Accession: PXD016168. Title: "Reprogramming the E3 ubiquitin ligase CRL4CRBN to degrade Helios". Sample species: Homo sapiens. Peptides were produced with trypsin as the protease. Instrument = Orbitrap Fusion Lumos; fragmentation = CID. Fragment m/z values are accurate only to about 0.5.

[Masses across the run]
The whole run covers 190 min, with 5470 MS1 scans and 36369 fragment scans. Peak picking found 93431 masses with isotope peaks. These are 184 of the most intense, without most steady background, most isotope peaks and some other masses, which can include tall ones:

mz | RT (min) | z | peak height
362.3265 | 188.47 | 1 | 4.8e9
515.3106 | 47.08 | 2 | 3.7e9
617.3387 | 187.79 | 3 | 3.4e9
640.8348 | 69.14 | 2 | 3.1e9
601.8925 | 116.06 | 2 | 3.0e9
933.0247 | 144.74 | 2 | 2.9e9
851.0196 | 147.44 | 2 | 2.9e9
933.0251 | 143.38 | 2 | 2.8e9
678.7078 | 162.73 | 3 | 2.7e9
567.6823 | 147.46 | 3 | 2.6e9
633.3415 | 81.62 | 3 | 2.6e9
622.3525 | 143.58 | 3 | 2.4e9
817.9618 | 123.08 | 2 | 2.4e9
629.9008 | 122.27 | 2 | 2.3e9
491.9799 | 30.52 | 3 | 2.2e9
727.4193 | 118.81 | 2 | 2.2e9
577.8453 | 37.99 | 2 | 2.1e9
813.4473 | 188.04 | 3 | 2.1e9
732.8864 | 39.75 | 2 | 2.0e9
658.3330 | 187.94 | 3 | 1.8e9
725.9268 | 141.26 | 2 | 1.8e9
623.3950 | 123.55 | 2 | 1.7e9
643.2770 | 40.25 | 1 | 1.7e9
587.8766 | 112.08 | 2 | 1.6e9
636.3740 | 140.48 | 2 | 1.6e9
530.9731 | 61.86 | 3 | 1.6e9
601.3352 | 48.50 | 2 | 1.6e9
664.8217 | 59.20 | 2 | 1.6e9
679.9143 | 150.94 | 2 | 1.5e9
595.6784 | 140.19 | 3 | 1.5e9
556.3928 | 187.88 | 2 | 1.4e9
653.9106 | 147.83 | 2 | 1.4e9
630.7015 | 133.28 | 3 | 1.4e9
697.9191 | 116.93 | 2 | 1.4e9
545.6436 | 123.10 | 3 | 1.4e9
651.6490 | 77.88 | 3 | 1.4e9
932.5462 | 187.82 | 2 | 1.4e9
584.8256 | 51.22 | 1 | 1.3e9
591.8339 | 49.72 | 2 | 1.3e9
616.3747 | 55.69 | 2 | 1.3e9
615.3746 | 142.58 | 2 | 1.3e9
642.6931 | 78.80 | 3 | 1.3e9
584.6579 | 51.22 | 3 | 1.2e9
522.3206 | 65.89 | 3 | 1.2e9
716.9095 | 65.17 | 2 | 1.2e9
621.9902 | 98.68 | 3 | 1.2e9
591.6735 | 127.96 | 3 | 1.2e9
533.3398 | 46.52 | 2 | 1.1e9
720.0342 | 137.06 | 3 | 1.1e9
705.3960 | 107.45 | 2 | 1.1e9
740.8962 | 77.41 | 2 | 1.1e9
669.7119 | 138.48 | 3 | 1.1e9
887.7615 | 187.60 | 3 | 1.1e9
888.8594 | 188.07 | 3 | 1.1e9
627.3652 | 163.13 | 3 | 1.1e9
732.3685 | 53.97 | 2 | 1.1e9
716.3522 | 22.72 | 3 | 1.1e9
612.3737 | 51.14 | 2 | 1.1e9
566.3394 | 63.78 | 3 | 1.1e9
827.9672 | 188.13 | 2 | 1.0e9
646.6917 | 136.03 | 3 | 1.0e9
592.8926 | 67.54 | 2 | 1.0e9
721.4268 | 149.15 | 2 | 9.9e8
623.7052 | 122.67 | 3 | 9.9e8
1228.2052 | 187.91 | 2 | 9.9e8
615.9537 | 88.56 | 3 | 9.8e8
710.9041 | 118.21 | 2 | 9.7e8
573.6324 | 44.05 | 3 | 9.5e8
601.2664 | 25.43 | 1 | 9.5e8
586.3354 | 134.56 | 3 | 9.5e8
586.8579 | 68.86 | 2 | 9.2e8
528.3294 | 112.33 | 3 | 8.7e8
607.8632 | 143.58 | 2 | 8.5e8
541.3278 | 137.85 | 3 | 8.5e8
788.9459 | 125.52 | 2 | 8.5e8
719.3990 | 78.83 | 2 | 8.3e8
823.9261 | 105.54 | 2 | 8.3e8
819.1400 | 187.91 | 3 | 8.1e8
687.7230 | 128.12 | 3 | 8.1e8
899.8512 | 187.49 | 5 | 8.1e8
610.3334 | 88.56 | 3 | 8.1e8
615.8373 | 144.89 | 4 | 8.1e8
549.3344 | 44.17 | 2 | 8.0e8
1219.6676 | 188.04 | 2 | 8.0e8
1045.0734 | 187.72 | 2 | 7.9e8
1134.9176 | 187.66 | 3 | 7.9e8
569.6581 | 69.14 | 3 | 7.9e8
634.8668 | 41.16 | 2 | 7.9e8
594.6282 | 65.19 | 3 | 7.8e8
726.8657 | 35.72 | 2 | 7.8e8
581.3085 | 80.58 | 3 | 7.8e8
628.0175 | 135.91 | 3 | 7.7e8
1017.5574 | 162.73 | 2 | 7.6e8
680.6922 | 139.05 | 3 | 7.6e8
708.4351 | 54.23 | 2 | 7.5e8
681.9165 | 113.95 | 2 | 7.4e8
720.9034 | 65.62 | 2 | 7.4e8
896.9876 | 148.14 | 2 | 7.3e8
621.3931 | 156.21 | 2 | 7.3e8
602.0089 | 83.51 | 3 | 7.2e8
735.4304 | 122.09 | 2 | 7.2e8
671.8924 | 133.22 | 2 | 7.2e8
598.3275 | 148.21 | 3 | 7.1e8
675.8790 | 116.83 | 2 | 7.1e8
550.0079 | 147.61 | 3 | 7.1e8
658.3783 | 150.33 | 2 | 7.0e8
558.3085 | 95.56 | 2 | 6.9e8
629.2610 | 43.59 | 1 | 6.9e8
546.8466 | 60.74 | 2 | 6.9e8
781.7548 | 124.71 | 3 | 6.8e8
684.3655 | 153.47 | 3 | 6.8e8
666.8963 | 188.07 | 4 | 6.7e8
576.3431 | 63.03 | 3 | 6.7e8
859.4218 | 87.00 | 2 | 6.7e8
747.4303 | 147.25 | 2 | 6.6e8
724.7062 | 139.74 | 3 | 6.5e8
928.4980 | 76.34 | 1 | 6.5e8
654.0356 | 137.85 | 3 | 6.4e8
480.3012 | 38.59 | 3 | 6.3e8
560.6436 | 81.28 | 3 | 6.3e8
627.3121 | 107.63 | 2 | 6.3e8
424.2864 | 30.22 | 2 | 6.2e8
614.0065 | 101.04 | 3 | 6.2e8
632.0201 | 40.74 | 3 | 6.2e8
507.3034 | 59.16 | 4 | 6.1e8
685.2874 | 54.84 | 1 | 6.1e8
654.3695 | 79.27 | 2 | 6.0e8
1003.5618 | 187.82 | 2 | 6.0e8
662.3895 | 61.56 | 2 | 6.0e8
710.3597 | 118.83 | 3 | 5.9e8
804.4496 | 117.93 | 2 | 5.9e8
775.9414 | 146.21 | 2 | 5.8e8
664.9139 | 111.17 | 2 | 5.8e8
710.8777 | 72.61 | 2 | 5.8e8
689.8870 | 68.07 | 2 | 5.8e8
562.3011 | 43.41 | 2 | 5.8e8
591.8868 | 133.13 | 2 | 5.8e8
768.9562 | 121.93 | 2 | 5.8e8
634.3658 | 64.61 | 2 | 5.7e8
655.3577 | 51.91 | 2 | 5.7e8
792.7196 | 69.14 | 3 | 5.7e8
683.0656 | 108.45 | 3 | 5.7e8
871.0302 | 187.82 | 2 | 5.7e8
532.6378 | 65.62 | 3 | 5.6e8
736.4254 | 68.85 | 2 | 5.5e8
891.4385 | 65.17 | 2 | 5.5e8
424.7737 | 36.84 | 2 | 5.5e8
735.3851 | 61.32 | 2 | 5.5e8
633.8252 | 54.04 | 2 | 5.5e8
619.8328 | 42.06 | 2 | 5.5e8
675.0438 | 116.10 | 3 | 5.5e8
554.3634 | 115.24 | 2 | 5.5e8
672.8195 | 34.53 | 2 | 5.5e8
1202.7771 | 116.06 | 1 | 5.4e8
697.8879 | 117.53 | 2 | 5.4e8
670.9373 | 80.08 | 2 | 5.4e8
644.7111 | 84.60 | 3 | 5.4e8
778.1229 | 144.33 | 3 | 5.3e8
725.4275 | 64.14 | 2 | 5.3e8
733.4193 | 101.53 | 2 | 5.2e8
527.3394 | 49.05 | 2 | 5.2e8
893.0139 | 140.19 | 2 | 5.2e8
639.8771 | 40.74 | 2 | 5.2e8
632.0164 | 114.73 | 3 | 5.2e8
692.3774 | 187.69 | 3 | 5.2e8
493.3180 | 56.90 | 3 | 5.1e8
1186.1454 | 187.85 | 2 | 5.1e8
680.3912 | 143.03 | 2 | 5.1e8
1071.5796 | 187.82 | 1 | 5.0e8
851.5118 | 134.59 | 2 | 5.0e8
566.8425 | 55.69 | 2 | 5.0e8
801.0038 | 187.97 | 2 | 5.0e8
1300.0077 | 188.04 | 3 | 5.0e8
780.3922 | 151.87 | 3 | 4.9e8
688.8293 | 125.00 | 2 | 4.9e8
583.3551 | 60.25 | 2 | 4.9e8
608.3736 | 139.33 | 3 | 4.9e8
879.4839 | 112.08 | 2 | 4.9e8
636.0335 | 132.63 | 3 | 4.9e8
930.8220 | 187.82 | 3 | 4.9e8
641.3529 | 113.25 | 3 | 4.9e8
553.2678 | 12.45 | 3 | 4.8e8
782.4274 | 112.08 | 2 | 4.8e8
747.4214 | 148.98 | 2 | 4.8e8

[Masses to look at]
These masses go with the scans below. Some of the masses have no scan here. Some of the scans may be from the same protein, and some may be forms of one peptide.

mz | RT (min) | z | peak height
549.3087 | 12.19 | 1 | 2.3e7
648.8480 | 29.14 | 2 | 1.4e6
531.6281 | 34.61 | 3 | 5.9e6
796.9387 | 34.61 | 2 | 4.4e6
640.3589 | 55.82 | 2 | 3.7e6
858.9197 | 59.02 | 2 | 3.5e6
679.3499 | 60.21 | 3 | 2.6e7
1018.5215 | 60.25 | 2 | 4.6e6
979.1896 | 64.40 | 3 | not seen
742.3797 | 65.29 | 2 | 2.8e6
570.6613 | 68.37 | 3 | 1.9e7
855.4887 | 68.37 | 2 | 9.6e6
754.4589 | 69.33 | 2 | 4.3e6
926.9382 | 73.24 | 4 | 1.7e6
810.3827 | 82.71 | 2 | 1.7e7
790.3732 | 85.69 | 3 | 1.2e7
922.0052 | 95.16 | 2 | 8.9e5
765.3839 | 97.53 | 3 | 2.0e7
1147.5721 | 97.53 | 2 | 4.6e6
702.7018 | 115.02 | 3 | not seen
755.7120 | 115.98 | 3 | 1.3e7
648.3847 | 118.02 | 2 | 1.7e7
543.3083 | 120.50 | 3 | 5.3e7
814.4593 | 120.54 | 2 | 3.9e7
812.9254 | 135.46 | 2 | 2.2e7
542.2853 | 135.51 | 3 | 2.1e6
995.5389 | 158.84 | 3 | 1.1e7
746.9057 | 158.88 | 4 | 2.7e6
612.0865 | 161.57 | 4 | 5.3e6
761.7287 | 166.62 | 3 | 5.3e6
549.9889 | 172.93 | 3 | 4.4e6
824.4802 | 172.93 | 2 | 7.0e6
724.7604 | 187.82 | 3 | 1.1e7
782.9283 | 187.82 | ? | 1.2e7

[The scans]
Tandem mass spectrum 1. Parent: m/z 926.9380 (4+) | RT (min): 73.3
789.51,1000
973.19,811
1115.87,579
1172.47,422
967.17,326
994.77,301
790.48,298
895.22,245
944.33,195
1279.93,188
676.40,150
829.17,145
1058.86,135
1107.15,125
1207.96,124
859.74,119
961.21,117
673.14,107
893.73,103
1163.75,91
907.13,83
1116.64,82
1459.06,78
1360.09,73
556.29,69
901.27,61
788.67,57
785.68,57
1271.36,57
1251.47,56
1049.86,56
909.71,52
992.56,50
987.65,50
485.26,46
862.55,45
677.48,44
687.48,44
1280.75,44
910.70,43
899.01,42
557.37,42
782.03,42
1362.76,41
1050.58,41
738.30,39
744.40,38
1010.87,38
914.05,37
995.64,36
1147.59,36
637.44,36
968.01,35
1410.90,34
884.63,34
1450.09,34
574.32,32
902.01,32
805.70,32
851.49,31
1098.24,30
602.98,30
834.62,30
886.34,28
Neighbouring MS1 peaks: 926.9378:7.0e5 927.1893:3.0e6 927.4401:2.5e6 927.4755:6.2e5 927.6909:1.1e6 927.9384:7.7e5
Fragment annotation: 851.49 y7, 829.17 y15^2+, 893.73 y16^2+, 944.33 y17^2+, 994.77 y18^2+, 1058.86 y19^2+, 1172.47 y21^2+, 1207.96 y22^2+, 1279.93 y24^2+, 907.13 y25^3+, 973.19 y27^3+, 676.40 b4, 789.51 b5, 886.34 b6, 987.65 b7, 1147.59 b8, 1362.76 b11, 859.74 b14^2+, 1115.87 y20^2+ or b29^3+, 677.48 b4 iso1, 790.48 b5 iso1
Possible identities: {"[TMT6plex]-SETEIPTC[Carbamidomethyl]GSALNQTTESSQSFVAVHHSEEGR": 0.99}

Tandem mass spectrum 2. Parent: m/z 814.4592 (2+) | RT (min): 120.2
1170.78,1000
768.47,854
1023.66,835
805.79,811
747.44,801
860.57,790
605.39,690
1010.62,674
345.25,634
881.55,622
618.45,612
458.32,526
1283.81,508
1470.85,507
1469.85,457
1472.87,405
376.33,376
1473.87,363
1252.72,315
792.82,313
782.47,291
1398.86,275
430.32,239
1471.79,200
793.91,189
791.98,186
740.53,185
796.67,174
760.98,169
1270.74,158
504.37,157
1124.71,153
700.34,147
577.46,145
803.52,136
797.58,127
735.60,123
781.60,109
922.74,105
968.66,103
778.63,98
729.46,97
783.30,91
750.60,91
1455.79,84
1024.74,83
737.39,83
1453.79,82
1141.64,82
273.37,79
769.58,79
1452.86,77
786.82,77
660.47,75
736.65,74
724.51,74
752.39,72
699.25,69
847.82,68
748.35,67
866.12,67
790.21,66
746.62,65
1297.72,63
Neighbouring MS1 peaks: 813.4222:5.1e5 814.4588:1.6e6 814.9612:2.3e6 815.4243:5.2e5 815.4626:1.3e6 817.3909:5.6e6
Fragment annotation: 376.33 y1, 504.37 y2, 618.45 y3, 747.44 y4, 860.57 y5, 1023.66 y6, 1170.78 y7, 1283.81 y8, 345.25 b1, 458.32 b2, 605.39 b3, 768.47 b4, 881.55 b5, 1010.62 b6, 1124.71 b7, 1252.72 b8, 729.46 y4-18, 430.32 a2, 577.46 a3, 805.79 precursor-18^2+, 748.35 y4 iso1, 769.58 b4 iso1, 1024.74 y6 iso1
Possible identities: {"[TMT6plex]-DIFYIENQK[TMT6plex]": 0.99}

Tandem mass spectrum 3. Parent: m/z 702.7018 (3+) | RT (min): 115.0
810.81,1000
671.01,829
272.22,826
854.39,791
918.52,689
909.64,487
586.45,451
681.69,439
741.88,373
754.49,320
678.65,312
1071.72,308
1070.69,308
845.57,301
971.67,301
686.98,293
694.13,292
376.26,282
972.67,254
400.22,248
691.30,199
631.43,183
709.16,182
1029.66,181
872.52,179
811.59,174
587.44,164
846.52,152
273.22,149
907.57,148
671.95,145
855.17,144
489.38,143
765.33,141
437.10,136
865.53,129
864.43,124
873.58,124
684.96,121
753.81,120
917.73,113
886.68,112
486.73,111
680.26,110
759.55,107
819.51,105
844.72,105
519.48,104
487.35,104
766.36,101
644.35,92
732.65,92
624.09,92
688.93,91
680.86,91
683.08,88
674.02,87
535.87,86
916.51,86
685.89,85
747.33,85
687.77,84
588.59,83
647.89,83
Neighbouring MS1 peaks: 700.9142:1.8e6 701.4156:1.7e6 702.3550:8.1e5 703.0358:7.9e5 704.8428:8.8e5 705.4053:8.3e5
Fragment annotation: 272.22 y2, 400.22 y3, 487.35 y4, 747.33 y6, 631.43 b4, 759.55 b5, 872.52 b6, 971.67 b7, 1070.69 b8, 535.87 b8^2+, 810.81 b12^2+, 854.39 b13^2+, 873.58 b6 iso1
Possible identities: {"[TMT6plex]-SNTVQIVVC[Carbamidomethyl]EM[Oxidation]LSQPR": 0.99}

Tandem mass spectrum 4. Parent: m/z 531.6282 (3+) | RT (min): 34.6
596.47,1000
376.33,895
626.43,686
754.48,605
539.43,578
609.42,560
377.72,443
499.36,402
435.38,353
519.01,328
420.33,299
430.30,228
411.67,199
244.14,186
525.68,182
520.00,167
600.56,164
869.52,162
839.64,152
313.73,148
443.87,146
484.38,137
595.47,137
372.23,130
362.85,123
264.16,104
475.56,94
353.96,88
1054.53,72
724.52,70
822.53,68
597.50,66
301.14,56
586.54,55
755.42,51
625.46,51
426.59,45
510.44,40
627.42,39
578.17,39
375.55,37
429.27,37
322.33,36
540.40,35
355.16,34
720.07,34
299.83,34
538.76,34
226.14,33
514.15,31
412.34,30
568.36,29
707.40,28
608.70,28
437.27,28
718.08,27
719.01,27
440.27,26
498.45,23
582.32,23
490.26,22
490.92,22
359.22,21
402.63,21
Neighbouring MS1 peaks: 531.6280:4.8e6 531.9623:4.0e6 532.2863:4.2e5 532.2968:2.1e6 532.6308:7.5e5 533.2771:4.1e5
Fragment annotation: 376.33 y1, 539.43 y2, 596.47 y3, 724.52 y4, 362.85 y4^2+, 839.64 y5, 420.33 y5^2+, 484.38 y6^2+, 582.32 y8^2+, 430.30 b2, 264.16 b3^2+, 626.43 b4, 313.73 b4^2+, 754.48 b5, 377.72 b5^2+, 869.52 b6, 435.38 b6^2+, 1054.53 b8, 609.42 b9^2+, 707.40 y4-17, 412.34 b2-18, 519.01 b8-18^2+, 600.56 b9-18^2+, 499.36 a3 or b7^2+, 525.68 precursor-18^3+, 540.40 y2 iso1, 597.50 y3 iso1, 627.42 b4 iso1, 755.42 b5 iso1
Possible identities: {"[TMT6plex]-EAPVQDQGYK[TMT6plex]": 0.99}

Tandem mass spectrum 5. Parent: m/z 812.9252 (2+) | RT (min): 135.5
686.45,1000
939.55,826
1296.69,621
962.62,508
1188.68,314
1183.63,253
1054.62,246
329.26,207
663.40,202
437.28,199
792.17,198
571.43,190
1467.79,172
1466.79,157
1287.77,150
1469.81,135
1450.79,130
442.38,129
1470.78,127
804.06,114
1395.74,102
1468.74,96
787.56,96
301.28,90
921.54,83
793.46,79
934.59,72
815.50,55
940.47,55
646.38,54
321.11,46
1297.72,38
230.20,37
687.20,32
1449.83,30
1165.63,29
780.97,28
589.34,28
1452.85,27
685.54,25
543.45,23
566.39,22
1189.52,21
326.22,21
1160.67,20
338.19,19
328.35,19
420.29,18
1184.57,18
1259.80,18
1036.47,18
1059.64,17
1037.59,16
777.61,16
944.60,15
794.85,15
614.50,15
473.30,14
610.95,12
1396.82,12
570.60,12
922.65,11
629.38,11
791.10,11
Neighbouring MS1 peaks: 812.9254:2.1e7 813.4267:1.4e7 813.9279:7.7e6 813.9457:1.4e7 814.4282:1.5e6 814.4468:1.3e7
Fragment annotation: 437.28 y3, 566.39 y4, 663.40 y5, 939.55 y7, 1054.62 y8, 1183.63 y9, 1296.69 y10, 329.26 b1, 442.38 b2, 571.43 b3, 686.45 b4, 815.50 b5, 962.62 b6, 1059.64 b7, 1188.68 b8, 1287.77 b9, 1450.79 b10, 321.11 y2-17, 646.38 y5-17, 793.46 y6-17, 921.54 y7-18, 1165.63 y9-18, 944.60 b6-18, 301.28 a1, 543.45 a3, 787.56 a5, 934.59 a6, 804.06 precursor-18^2+, 922.65 y7-18 iso1, 940.47 y7 iso1, 1184.57 y9 iso1, 1189.52 b8 iso1, 1297.72 y10 iso1
Possible identities: {"[TMT6plex]-VLEDEFPEVYR": 0.99}

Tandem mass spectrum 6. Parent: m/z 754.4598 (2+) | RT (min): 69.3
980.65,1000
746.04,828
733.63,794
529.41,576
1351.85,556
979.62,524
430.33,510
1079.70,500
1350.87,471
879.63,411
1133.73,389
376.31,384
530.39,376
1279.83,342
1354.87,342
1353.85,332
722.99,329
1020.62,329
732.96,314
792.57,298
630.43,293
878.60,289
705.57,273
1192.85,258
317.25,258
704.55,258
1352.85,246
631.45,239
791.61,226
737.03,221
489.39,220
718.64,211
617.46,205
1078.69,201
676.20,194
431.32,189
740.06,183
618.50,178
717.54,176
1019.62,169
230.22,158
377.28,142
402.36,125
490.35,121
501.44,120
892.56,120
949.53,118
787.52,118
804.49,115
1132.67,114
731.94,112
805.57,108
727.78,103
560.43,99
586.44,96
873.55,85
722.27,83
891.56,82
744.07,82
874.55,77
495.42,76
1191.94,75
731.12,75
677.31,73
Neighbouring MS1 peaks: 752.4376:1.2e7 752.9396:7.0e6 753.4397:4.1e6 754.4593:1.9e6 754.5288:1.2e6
Fragment annotation: 376.31 y1, 489.39 y2, 560.43 y3, 617.46 y4, 704.55 y5, 791.61 y6, 878.60 y7, 979.62 y8, 1078.69 y9, 1191.94 y10, 317.25 b1, 430.33 b2, 529.41 b3, 630.43 b4, 717.54 b5, 804.49 b6, 891.56 b7, 1019.62 b9, 1132.67 b10, 873.55 b7-18, 402.36 a2, 501.44 a3, 431.32 b2 iso1
Possible identities: {"[TMT6plex]-SLVTSSSGALK[TMT6plex]": 0.99}

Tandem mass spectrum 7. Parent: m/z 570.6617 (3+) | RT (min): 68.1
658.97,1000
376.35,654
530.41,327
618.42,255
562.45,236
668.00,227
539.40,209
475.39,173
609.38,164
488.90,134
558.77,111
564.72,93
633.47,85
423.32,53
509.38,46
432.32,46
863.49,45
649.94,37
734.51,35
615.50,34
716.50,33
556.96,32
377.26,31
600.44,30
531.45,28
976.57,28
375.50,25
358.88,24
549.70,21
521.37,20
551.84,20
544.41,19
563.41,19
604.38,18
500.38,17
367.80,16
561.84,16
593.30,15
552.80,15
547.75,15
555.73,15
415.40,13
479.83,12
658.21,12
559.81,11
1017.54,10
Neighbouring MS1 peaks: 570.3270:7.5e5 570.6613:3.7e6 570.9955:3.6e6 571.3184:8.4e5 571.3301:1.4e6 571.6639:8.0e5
Fragment annotation: 376.35 y1, 475.39 y2, 562.45 y3, 633.47 y4, 734.51 y5, 432.32 b2, 618.42 b4, 863.49 b7, 976.57 b8, 488.90 b8^2+, 539.40 b9^2+, 668.00 b12^2+, 615.50 y4-18, 716.50 y5-18, 600.44 b4-18, 423.32 b7-18^2+, 530.41 b9-18^2+, 609.38 b11-18^2+, 658.97 b12-18^2+, 564.72 precursor-18^3+, 377.26 y1 iso1, 563.41 y3 iso1
Possible identities: {"[TMT6plex]-SDVSSSALTASVK[TMT6plex]": 0.99}

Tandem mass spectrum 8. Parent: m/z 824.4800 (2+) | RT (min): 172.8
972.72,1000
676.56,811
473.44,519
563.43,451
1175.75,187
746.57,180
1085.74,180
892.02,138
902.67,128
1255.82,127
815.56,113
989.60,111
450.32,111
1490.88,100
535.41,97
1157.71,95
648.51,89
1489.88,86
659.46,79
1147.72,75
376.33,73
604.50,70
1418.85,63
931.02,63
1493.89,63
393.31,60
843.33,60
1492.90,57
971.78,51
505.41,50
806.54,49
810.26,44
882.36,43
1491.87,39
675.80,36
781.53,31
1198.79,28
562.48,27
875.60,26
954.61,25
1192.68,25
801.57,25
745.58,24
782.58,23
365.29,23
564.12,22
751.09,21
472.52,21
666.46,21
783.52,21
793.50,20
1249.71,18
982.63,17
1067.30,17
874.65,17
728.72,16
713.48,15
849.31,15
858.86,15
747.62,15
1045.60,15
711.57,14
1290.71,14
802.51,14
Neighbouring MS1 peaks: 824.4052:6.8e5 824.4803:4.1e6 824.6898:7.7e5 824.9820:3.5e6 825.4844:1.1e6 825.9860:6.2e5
Fragment annotation: 376.33 y1, 473.44 y2, 746.57 y4, 875.60 y5, 972.72 y6, 1085.74 y7, 1198.79 y8, 1255.82 y9, 393.31 b1, 450.32 b2, 563.43 b3, 676.56 b4, 902.67 b6, 989.60 b7, 1175.75 b8, 954.61 y6-18, 971.78 b7-18, 1157.71 b8-18, 365.29 a1, 535.41 a3, 648.51 a4, 745.58 a5, 1147.72 a8, 815.56 precursor-18^2+, 747.62 y4 iso1
Possible identities: {"[TMT6plex]-YGLLPESWPK[TMT6plex]": 0.99}

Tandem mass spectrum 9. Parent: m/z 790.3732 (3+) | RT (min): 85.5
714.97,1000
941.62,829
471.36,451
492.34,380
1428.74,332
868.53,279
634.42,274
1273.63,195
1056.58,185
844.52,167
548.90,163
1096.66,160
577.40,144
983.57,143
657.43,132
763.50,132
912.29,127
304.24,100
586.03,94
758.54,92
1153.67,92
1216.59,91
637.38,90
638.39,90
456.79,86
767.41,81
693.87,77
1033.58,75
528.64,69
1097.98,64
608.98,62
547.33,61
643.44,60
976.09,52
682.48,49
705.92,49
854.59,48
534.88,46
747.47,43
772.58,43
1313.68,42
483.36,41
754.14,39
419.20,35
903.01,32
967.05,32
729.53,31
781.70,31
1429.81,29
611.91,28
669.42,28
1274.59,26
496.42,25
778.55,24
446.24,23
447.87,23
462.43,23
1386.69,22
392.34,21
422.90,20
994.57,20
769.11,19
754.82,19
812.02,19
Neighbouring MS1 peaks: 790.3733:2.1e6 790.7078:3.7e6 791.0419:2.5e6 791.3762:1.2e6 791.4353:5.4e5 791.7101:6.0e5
Fragment annotation: 304.24 y2, 419.20 y3, 547.33 y4, 634.42 y5, 747.47 y6, 844.52 y7, 422.90 y7^2+, 941.62 y8, 471.36 y8^2+, 1056.58 y9, 1216.59 y10, 608.98 y10^2+, 1273.63 y11, 637.38 y11^2+, 1386.69 y12, 693.87 y12^2+, 496.42 b2, 682.48 b3, 392.34 b4^2+, 456.79 b5^2+, 983.57 b6, 492.34 b6^2+, 1096.66 b7, 548.90 b7^2+, 1153.67 b8, 577.40 b8^2+, 1313.68 b9, 657.43 b9^2+, 1428.74 b10, 714.97 b10^2+, 763.50 b11^2+, 868.53 b13^2+, 912.29 b14^2+, 976.09 b15^2+, 1033.58 b16^2+, 705.92 b10-18^2+, 903.01 b14-18^2+, 967.05 b15-18^2+, 1274.59 y11 iso1, 1429.81 b10 iso1
Possible identities: {"[TMT6plex]-HEWTEALGC[Carbamidomethyl]DPPLSQDER": 0.99}

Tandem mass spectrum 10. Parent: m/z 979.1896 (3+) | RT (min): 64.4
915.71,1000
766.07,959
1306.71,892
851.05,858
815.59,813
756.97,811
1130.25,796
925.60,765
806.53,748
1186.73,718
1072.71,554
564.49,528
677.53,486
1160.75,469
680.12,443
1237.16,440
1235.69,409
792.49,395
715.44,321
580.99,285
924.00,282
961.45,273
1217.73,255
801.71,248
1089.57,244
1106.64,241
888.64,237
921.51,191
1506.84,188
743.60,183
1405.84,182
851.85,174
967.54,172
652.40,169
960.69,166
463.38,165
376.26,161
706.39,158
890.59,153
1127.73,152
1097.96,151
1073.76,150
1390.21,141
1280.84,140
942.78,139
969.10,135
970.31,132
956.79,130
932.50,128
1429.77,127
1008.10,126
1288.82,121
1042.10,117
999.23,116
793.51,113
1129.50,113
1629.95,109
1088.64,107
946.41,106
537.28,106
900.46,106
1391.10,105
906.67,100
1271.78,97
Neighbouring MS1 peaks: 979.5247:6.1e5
Fragment annotation: 376.26 y1, 463.38 y2, 564.49 y3, 677.53 y4, 792.49 y5, 921.51 y6, 1106.64 y8, 1235.69 y9, 1306.71 y10, 1405.84 y11, 1506.84 y12, 888.64 y15^2+, 537.28 b5^2+, 1160.75 b6, 580.99 b6^2+, 680.12 b8^2+, 1429.77 b9, 715.44 b9^2+, 766.07 b10^2+, 1629.95 b11, 851.05 b12^2+, 915.71 b13^2+, 1008.10 b15^2+, 1072.71 b16^2+, 1130.25 b17^2+, 1186.73 b18^2+, 1237.16 b19^2+, 1280.84 b20^2+, 960.69 y7-18, 1088.64 y8-18, 1089.57 y8-17, 1217.73 y9-18, 756.97 b10-18^2+, 806.53 b11-18^2+, 906.67 b13-18^2+, 999.23 b15-18^2+, 1271.78 b20-18^2+, 815.59 b3 or b11^2+, 793.51 y5 iso1
Possible identities: {"[TMT6plex]-K[TMT6plex]NNEESPTATVAEQGEDITSK[TMT6plex]": 0.99}

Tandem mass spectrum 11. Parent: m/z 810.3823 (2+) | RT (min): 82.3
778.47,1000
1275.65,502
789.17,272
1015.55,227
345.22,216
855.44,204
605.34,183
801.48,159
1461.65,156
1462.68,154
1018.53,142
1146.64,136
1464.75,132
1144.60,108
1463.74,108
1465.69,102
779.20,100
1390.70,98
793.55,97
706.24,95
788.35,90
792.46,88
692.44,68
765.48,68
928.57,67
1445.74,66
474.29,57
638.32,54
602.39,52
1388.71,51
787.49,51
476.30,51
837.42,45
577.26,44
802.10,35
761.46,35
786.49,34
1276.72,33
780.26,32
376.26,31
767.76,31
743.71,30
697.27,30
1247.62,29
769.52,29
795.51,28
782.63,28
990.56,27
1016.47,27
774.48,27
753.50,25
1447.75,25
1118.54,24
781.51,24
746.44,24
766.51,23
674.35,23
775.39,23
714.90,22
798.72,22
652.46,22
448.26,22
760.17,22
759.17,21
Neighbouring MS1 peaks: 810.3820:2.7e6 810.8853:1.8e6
Fragment annotation: 474.29 y4, 602.39 y5, 765.48 y6, 928.57 y7, 1015.55 y8, 1144.60 y9, 1275.65 y10, 638.32 y10^2+, 476.30 b2, 605.34 b3, 692.44 b4, 855.44 b5, 1018.53 b6, 1146.64 b7, 1388.71 b9, 1445.74 b10, 674.35 b4-18, 837.42 b5-18, 448.26 a2, 577.26 a3, 990.56 a6, 1118.54 a7, 1247.62 a8, 345.22 b1 or y3, 801.48 precursor-18^2+, 766.51 y6 iso1, 1016.47 y8 iso1, 1276.72 y10 iso1
Possible identities: {"[TMT6plex]-DMESYYQEIGR": 0.99}

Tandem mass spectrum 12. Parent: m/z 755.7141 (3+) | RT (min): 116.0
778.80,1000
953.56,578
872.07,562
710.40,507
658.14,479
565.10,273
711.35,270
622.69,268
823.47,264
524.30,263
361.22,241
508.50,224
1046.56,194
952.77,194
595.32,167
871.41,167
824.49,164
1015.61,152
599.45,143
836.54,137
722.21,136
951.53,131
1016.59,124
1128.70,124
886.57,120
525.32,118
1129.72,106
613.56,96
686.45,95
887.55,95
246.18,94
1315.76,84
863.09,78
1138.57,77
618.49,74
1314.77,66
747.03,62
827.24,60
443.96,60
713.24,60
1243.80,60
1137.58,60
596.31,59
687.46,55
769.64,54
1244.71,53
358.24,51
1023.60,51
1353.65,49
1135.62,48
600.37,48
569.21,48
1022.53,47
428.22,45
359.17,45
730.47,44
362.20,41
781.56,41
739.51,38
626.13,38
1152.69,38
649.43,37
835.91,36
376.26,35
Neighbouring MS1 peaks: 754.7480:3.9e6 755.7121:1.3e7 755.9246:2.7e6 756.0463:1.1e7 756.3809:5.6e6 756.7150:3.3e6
Fragment annotation: none
Possible identities: no peptide assigned

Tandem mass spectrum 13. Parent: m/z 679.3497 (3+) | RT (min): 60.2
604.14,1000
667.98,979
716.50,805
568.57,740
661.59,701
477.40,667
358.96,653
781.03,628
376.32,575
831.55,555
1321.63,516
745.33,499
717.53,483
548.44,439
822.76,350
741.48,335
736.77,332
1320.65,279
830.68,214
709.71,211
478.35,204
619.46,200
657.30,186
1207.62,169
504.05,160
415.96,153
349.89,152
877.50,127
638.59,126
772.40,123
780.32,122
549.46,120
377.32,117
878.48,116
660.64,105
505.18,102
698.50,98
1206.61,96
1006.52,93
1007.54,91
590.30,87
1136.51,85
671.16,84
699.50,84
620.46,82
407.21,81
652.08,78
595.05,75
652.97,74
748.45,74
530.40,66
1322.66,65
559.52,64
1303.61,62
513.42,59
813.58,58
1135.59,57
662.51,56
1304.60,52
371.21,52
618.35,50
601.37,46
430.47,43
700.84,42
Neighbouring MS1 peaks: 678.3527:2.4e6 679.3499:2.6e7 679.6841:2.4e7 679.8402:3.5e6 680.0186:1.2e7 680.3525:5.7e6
Fragment annotation: 376.32 y1, 477.40 y2, 548.44 y3, 619.46 y4, 716.50 y5, 358.96 y5^2+, 830.68 y6, 415.96 y6^2+, 590.30 b3, 748.45 b5, 877.50 b6, 1006.52 b7, 504.05 b7^2+, 1135.59 b8, 568.57 b8^2+, 1206.61 b9, 604.14 b9^2+, 1320.65 b10, 709.71 b11^2+, 745.33 b12^2+, 780.32 b13^2+, 530.40 y3-18, 601.37 y4-18, 698.50 y5-18, 813.58 y6-17, 559.52 b8-18^2+, 595.05 b9-18^2+, 1303.61 b10-17, 652.08 b10-18^2+, 377.32 y1 iso1, 478.35 y2 iso1, 549.46 y3 iso1, 620.46 y4 iso1, 717.53 y5 iso1, 1304.60 b10-17 iso1
Possible identities: {"[TMT6plex]-SSWASEEEANPAATK[TMT6plex]": 0.99}

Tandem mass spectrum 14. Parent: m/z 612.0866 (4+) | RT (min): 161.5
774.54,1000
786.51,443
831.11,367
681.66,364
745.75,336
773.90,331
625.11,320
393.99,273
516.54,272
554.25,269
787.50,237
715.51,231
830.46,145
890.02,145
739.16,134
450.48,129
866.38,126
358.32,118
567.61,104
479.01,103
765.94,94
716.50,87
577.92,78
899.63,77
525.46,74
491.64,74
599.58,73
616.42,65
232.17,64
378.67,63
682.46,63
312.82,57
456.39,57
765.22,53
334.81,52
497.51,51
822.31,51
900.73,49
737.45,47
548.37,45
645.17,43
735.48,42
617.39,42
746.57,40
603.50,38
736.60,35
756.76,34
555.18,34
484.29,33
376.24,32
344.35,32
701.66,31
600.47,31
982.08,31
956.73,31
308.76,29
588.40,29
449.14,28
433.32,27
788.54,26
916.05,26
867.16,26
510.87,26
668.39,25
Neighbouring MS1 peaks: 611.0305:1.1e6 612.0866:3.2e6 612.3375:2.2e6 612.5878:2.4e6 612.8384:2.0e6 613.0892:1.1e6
Fragment annotation: 232.17 y2, 484.29 y4, 668.39 y6, 567.61 y10^2+, 625.11 y11^2+, 681.66 y12^2+, 745.75 y13^2+, 773.90 y14^2+, 516.54 y14^3+, 830.46 y15^2+, 554.25 y15^3+, 866.38 y16^2+, 456.39 b2, 616.42 b3, 715.51 b4, 358.32 b4^2+, 786.51 b5, 393.99 b5^2+, 899.63 b6, 450.48 b6^2+, 956.73 b7, 479.01 b7^2+, 739.16 b18^3+, 588.40 a3, 716.50 b4 iso1, 787.50 b5 iso1, 900.73 b6 iso1
Possible identities: {"[TMT6plex]-LLC[Carbamidomethyl]VALGQLDRPPDLAHDGR": 0.99}

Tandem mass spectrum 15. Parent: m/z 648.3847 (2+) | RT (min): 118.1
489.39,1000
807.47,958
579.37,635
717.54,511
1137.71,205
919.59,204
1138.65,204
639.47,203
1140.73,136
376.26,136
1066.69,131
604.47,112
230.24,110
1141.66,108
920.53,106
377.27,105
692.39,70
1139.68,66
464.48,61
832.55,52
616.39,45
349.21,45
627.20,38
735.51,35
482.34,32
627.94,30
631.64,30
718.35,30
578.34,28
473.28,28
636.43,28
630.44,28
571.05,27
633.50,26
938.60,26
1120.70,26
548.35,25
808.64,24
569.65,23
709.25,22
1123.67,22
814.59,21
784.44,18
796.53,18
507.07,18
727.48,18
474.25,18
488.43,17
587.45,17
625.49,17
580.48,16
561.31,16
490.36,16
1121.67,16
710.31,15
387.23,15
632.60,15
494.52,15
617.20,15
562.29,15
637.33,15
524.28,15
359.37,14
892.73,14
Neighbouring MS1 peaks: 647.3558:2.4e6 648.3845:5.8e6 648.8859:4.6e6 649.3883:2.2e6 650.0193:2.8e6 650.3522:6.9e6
Fragment annotation: 376.26 y1, 489.39 y2, 604.47 y3, 717.54 y4, 832.55 y5, 919.59 y6, 377.27 b1, 579.37 b3, 692.39 b4, 807.47 b5, 814.59 y5-18, 349.21 a1, 639.47 precursor-18^2+, 490.36 y2 iso1, 580.48 b3 iso1, 718.35 y4 iso1, 808.64 b5 iso1
Possible identities: {"[TMT6plex]-FSDLDLK[TMT6plex]": 0.99}

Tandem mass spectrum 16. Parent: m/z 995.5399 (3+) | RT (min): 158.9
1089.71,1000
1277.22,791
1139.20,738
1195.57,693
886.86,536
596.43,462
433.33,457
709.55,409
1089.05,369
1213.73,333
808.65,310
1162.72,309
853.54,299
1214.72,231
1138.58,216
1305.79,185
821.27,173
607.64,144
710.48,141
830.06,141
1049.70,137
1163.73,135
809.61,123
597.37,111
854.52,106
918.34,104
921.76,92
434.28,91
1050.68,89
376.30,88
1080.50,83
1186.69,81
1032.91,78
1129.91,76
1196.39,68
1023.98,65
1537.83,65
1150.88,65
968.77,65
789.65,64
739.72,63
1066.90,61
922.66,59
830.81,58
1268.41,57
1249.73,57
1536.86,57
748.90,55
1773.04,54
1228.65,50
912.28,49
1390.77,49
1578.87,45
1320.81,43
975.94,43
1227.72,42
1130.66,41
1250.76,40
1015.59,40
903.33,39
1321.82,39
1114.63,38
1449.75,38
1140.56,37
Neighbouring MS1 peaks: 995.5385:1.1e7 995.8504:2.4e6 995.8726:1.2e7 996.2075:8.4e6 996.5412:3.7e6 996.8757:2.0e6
Fragment annotation: 376.30 y1, 433.33 y2, 596.43 y3, 709.55 y4, 808.65 y5, 921.76 y6, 1049.70 y7, 1150.88 y8, 1536.86 y11, 912.28 y14^2+, 1066.90 y17^2+, 853.54 b6, 1162.72 b9, 1249.73 b10, 1320.81 b11, 789.65 b13^2+, 918.34 b15^2+, 1089.05 b18^2+, 1138.58 b19^2+, 1195.57 b20^2+, 1390.77 y10-17, 434.28 y2 iso1, 597.37 y3 iso1, 710.48 y4 iso1, 809.61 y5 iso1, 854.52 b6 iso1, 922.66 y6 iso1, 1050.68 y7 iso1, 1163.73 b9 iso1, 1250.76 b10 iso1, 1321.82 b11 iso1, 1537.83 y11 iso1
Possible identities: {"[TMT6plex]-AYSSSQPVISAQEQETQIVLYGK[TMT6plex]": 0.99}

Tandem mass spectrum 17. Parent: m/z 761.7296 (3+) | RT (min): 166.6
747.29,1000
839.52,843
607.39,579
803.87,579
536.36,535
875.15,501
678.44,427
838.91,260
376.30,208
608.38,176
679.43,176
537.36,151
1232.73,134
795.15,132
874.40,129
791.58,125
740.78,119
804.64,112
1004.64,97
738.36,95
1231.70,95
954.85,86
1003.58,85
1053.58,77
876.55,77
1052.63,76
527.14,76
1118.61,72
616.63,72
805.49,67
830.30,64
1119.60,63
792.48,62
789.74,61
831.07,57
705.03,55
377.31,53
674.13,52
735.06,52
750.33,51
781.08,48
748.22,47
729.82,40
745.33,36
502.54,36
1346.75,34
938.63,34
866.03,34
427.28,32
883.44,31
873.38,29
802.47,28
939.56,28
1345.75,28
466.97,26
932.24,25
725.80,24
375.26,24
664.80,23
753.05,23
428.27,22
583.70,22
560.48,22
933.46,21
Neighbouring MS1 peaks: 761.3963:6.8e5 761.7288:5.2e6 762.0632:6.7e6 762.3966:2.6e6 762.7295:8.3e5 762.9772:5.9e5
Fragment annotation: 376.30 y1, 536.36 y2, 607.39 y3, 678.44 y4, 791.58 y5, 938.63 y6, 1052.63 y7, 705.03 y11^2+, 740.78 y12^2+, 1003.58 b8, 1118.61 b9, 1231.70 b10, 1345.75 b11, 747.29 b12^2+, 803.87 b13^2+, 838.91 b14^2+, 874.40 b15^2+, 954.85 b16^2+, 377.31 y1 iso1, 537.36 y2 iso1, 608.38 y3 iso1, 679.43 y4 iso1, 792.48 y5 iso1, 1119.60 b9 iso1
Possible identities: {"[TMT6plex]-PGC[Carbamidomethyl]FIAGADINM[Oxidation]LAAC[Carbamidomethyl]K[TMT6plex]": 0.99}

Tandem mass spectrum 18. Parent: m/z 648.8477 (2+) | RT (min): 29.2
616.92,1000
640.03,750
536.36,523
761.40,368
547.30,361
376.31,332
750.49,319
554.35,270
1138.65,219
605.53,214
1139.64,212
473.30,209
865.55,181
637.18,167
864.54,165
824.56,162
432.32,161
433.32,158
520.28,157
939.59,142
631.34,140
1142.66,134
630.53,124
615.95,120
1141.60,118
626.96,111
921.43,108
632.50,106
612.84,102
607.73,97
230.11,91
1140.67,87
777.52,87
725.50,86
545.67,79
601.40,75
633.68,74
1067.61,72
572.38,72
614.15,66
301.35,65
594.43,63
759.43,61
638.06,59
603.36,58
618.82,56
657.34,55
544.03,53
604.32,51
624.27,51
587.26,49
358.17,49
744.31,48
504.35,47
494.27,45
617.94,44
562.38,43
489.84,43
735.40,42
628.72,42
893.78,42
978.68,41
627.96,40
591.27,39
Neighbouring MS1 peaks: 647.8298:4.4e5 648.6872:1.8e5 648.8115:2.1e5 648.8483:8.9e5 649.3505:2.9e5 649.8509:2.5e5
Fragment annotation: 376.31 y1, 536.36 y2, 750.49 y4, 865.55 y5, 432.32 b2, 547.30 b3, 761.40 b5, 921.43 b6, 640.03 precursor-18^2+
Possible identities: {"[TMT6plex]-SDDLTC[Carbamidomethyl]K[TMT6plex]": 0.95}

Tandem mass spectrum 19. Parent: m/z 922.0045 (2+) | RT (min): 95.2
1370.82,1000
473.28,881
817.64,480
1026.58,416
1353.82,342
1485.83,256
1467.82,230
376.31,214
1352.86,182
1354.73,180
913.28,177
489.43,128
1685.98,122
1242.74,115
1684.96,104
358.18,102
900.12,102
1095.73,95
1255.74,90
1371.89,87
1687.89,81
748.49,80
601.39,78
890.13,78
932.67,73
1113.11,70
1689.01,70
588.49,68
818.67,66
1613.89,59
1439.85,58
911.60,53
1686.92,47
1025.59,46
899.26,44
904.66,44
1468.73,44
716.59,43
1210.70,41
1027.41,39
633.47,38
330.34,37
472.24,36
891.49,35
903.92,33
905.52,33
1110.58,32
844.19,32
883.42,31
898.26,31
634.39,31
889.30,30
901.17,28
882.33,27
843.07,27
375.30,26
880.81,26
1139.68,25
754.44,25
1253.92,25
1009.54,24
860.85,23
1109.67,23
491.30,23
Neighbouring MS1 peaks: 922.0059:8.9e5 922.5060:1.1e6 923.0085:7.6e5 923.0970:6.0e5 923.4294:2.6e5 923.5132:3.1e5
Fragment annotation: 376.31 y1, 489.43 y2, 588.49 y3, 716.59 y4, 817.64 y5, 932.67 y6, 1095.73 y7, 1242.74 y8, 1370.82 y9, 1485.83 y10, 358.18 b1, 473.28 b2, 601.39 b3, 748.49 b4, 911.60 b5, 1026.58 b6, 1255.74 b8, 1354.73 b9, 1467.82 b10, 1352.86 y9-18, 1353.82 y9-17, 1009.54 b6-17, 1109.67 b7-18, 1110.58 b7-17, 330.34 a1, 1439.85 a10, 913.28 precursor-18^2+, 818.67 y5 iso1, 1027.41 b6 iso1, 1371.89 y9 iso1
Possible identities: {"[TMT6plex]-QN[Deamidated]QFYDTQVIK[TMT6plex]": 0.80, "[TMT6plex]-QNQ[Deamidated]FYDTQVIK[TMT6plex]": 0.15}
These differ only in where the modification sits.

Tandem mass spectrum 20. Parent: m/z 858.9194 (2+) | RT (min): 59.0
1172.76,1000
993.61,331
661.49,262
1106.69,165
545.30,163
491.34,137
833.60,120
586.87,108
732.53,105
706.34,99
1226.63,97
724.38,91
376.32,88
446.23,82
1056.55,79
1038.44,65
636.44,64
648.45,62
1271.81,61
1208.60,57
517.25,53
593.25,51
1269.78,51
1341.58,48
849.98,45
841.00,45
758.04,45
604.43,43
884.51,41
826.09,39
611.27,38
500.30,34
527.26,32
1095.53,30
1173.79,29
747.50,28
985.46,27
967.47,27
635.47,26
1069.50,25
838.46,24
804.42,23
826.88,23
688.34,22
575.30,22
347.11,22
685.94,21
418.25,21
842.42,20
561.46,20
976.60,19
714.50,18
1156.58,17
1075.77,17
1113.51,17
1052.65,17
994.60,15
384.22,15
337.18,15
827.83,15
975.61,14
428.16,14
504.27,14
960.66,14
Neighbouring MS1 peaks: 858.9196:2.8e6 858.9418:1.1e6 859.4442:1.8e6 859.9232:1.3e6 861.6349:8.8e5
Fragment annotation: 376.32 y1, 491.34 y2, 604.43 y3, 661.49 y4, 732.53 y5, 833.60 y6, 993.61 y7, 1106.69 y8, 1269.78 y9, 635.47 y9^2+, 685.94 y10^2+, 758.04 y12^2+, 347.11 b4, 611.27 b6, 724.38 b7, 884.51 b8, 985.46 b9, 1056.55 b10, 1113.51 b11, 1226.63 b12, 1341.58 b13, 975.61 y7-18, 593.25 b6-18, 706.34 b7-18, 967.47 b9-18, 1038.44 b10-18, 1095.53 b11-18, 1208.60 b12-18, 849.98 precursor-18^2+, 994.60 y7 iso1
Possible identities: {"SDSGTYIC[Carbamidomethyl]TAGIDK[TMT6plex]": 0.99}

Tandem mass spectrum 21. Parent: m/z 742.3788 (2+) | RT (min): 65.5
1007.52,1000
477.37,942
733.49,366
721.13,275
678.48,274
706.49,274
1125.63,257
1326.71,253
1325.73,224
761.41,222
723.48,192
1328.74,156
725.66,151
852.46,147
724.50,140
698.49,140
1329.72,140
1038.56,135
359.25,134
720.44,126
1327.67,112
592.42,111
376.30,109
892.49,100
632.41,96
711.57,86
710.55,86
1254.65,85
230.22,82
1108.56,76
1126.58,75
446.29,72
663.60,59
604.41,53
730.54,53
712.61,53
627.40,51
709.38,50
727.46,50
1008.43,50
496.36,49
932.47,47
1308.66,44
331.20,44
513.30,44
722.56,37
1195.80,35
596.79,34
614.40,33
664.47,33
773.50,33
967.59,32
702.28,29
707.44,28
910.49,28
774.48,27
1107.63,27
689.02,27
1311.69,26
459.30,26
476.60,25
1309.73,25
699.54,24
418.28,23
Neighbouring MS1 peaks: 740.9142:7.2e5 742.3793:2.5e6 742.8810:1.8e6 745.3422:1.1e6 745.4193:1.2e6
Fragment annotation: 376.30 y1, 477.37 y2, 592.42 y3, 723.48 y4, 852.46 y5, 1038.56 y6, 1125.63 y7, 359.25 b1, 446.29 b2, 632.41 b3, 761.41 b4, 892.49 b5, 1007.52 b6, 459.30 y2-18, 706.49 y4-17, 1107.63 y7-18, 614.40 b3-18, 331.20 a1, 418.28 a2, 604.41 a3, 733.49 precursor-18^2+, 707.44 y4-17 iso1, 1008.43 b6 iso1, 1126.58 y7 iso1
Possible identities: {"[TMT6plex]-ESWEMDTK[TMT6plex]": 0.99}

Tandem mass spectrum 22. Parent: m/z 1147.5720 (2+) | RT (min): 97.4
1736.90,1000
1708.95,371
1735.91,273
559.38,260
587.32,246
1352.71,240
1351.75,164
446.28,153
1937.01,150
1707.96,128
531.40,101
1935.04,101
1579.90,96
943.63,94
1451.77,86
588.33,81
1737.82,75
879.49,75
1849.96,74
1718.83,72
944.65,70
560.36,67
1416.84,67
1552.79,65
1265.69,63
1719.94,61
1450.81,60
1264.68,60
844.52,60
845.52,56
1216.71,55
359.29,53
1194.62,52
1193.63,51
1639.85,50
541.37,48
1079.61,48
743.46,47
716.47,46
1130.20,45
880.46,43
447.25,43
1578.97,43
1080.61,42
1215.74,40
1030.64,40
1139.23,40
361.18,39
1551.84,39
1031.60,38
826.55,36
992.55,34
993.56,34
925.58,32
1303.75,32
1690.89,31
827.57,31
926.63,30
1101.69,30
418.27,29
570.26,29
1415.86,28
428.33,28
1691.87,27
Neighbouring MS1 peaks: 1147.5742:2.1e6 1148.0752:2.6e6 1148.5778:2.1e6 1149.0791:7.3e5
Fragment annotation: 361.18 y3, 587.32 y5, 716.47 y6, 879.49 y7, 992.55 y8, 1079.61 y9, 1193.63 y10, 1264.68 y11, 1351.75 y12, 1450.81 y13, 1551.84 y14, 1735.91 y16, 359.29 b1, 446.28 b2, 559.38 b3, 743.46 b5, 844.52 b6, 943.63 b7, 1030.64 b8, 1101.69 b9, 1215.74 b10, 1415.86 b12, 1578.97 b13, 1707.96 b14, 570.26 y5-17, 1718.83 y16-17, 428.33 b2-18, 541.37 b3-18, 826.55 b6-18, 925.58 b7-18, 1690.89 b14-17, 418.27 a2, 531.40 a3, 447.25 b2 iso1, 560.36 b3 iso1, 588.33 y5 iso1, 880.46 y7 iso1, 944.65 b7 iso1, 1691.87 b14-17 iso1, 1719.94 y16-17 iso1
Possible identities: {"[TMT6plex]-ESLPSTVSANSLYEPEGER": 0.99}

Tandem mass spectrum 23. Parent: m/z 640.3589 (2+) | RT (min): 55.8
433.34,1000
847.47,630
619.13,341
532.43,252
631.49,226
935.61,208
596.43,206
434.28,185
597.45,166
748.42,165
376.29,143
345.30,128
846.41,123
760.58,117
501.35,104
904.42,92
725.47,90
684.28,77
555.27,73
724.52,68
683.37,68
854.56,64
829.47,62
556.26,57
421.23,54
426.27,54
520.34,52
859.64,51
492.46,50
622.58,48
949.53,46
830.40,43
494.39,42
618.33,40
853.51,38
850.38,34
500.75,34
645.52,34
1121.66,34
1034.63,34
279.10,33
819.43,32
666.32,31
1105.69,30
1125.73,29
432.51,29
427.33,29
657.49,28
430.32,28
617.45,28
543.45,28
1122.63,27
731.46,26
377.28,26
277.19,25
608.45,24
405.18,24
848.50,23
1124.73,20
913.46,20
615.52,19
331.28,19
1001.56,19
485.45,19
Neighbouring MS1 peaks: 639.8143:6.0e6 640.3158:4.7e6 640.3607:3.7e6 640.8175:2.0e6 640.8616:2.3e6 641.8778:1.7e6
Fragment annotation: 376.29 y1, 433.34 y2, 532.43 y3, 645.52 y4, 760.58 y5, 859.64 y6, 430.32 y6^2+, 494.39 y7^2+, 421.23 b3, 520.34 b4, 748.42 b6, 847.47 b7, 904.42 b8, 618.33 b5-17, 731.46 b6-17, 829.47 b7-18, 819.43 a7, 631.49 precursor-18^2+, 377.28 y1 iso1, 434.28 y2 iso1, 848.50 b7 iso1
Possible identities: {"YEQVDLVGK[TMT6plex]": 0.99}

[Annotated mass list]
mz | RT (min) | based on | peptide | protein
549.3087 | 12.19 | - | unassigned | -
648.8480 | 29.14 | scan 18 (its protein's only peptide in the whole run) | [TMT6plex]-SDDLTC[Carbamidomethyl]K[TMT6plex] | PARS2 (rests on one peptide)
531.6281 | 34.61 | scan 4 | [TMT6plex]-EAPVQDQGYK[TMT6plex] | ZNF8
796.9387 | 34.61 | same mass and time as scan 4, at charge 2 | [TMT6plex]-EAPVQDQGYK[TMT6plex] | ZNF8
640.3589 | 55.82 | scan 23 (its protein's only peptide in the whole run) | YEQVDLVGK[TMT6plex] | DDX50 (rests on one peptide)
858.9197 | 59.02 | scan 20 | SDSGTYIC[Carbamidomethyl]TAGIDK[TMT6plex] | PECAM1
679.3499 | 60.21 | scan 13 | [TMT6plex]-SSWASEEEANPAATK[TMT6plex] | HTT
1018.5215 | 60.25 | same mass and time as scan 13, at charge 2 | [TMT6plex]-SSWASEEEANPAATK[TMT6plex] | HTT
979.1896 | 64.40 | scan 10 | [TMT6plex]-K[TMT6plex]NNEESPTATVAEQGEDITSK[TMT6plex] | FKBP5
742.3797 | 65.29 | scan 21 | [TMT6plex]-ESWEMDTK[TMT6plex] | FKBP5
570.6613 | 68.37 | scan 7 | [TMT6plex]-SDVSSSALTASVK[TMT6plex] | HTT
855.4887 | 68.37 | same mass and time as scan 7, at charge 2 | [TMT6plex]-SDVSSSALTASVK[TMT6plex] | HTT
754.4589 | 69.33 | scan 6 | [TMT6plex]-SLVTSSSGALK[TMT6plex] | TUBE1
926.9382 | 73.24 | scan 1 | [TMT6plex]-SETEIPTC[Carbamidomethyl]GSALNQTTESSQSFVAVHHSEEGR | PJA2
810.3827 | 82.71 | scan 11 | [TMT6plex]-DMESYYQEIGR | WRN
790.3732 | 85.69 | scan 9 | [TMT6plex]-HEWTEALGC[Carbamidomethyl]DPPLSQDER | ZNF8
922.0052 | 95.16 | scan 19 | [TMT6plex]-QN[Deamidated]QFYDTQVIK[TMT6plex] (site uncertain) | HNRNPUL1
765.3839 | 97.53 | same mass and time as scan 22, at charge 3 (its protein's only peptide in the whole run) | [TMT6plex]-ESLPSTVSANSLYEPEGER | ACAP2 (rests on one peptide)
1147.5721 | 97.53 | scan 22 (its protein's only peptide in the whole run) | [TMT6plex]-ESLPSTVSANSLYEPEGER | ACAP2 (rests on one peptide)
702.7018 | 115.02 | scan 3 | [TMT6plex]-SNTVQIVVC[Carbamidomethyl]EM[Oxidation]LSQPR | PECAM1
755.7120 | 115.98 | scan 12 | unassigned | -
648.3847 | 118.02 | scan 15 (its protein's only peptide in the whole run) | [TMT6plex]-FSDLDLK[TMT6plex] | TSTD2 (rests on one peptide)
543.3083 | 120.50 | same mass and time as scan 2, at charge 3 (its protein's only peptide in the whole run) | [TMT6plex]-DIFYIENQK[TMT6plex] | PHAX (rests on one peptide)
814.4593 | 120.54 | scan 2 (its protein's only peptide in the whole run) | [TMT6plex]-DIFYIENQK[TMT6plex] | PHAX (rests on one peptide)
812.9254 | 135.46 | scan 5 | [TMT6plex]-VLEDEFPEVYR | TUBE1
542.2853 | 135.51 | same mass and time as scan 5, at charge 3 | [TMT6plex]-VLEDEFPEVYR | TUBE1
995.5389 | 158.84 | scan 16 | [TMT6plex]-AYSSSQPVISAQEQETQIVLYGK[TMT6plex] | WRN
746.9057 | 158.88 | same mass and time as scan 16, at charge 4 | [TMT6plex]-AYSSSQPVISAQEQETQIVLYGK[TMT6plex] | WRN
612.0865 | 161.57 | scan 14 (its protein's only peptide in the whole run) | [TMT6plex]-LLC[Carbamidomethyl]VALGQLDRPPDLAHDGR | HDAC10 (rests on one peptide)
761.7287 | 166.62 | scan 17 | [TMT6plex]-PGC[Carbamidomethyl]FIAGADINM[Oxidation]LAAC[Carbamidomethyl]K[TMT6plex] | HADHA
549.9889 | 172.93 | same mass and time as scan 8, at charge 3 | [TMT6plex]-YGLLPESWPK[TMT6plex] | ZBTB10
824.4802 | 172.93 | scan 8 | [TMT6plex]-YGLLPESWPK[TMT6plex] | ZBTB10
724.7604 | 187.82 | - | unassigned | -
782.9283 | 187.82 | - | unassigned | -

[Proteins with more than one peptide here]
- Scans 3 and 20: 2 peptides of Platelet endothelial cell adhesion molecule (PECAM1, P16284). These scans cover residues 379-392 and 397-412 of its 738 residues.
- Scans 4 and 9: 2 peptides of Zinc finger protein 8 (ZNF8, P17098). These scans cover residues 165-174 and 442-459 of its 575 residues.
- Scans 5 and 6: 2 peptides of Tubulin epsilon chain (TUBE1, Q9UJT0). These scans cover residues 162-172 and 238-248 of its 475 residues.
- Scans 7 and 13: 2 peptides of Huntingtin (HTT, P42858). These scans cover residues 459-471 and 1107-1121 of its 3142 residues.
- Scans 10 and 21: 2 peptides of Peptidyl-prolyl cis-trans isomerase FKBP5 (FKBP5, Q13451). These scans cover residues 8-28 and 255-262 of its 457 residues.
- Scans 11 and 16: 2 peptides of Bifunctional 3'-5' exonuclease/ATP-dependent helicase WRN (WRN, Q14191). These scans cover residues 844-854 and 1137-1159 of its 1432 residues.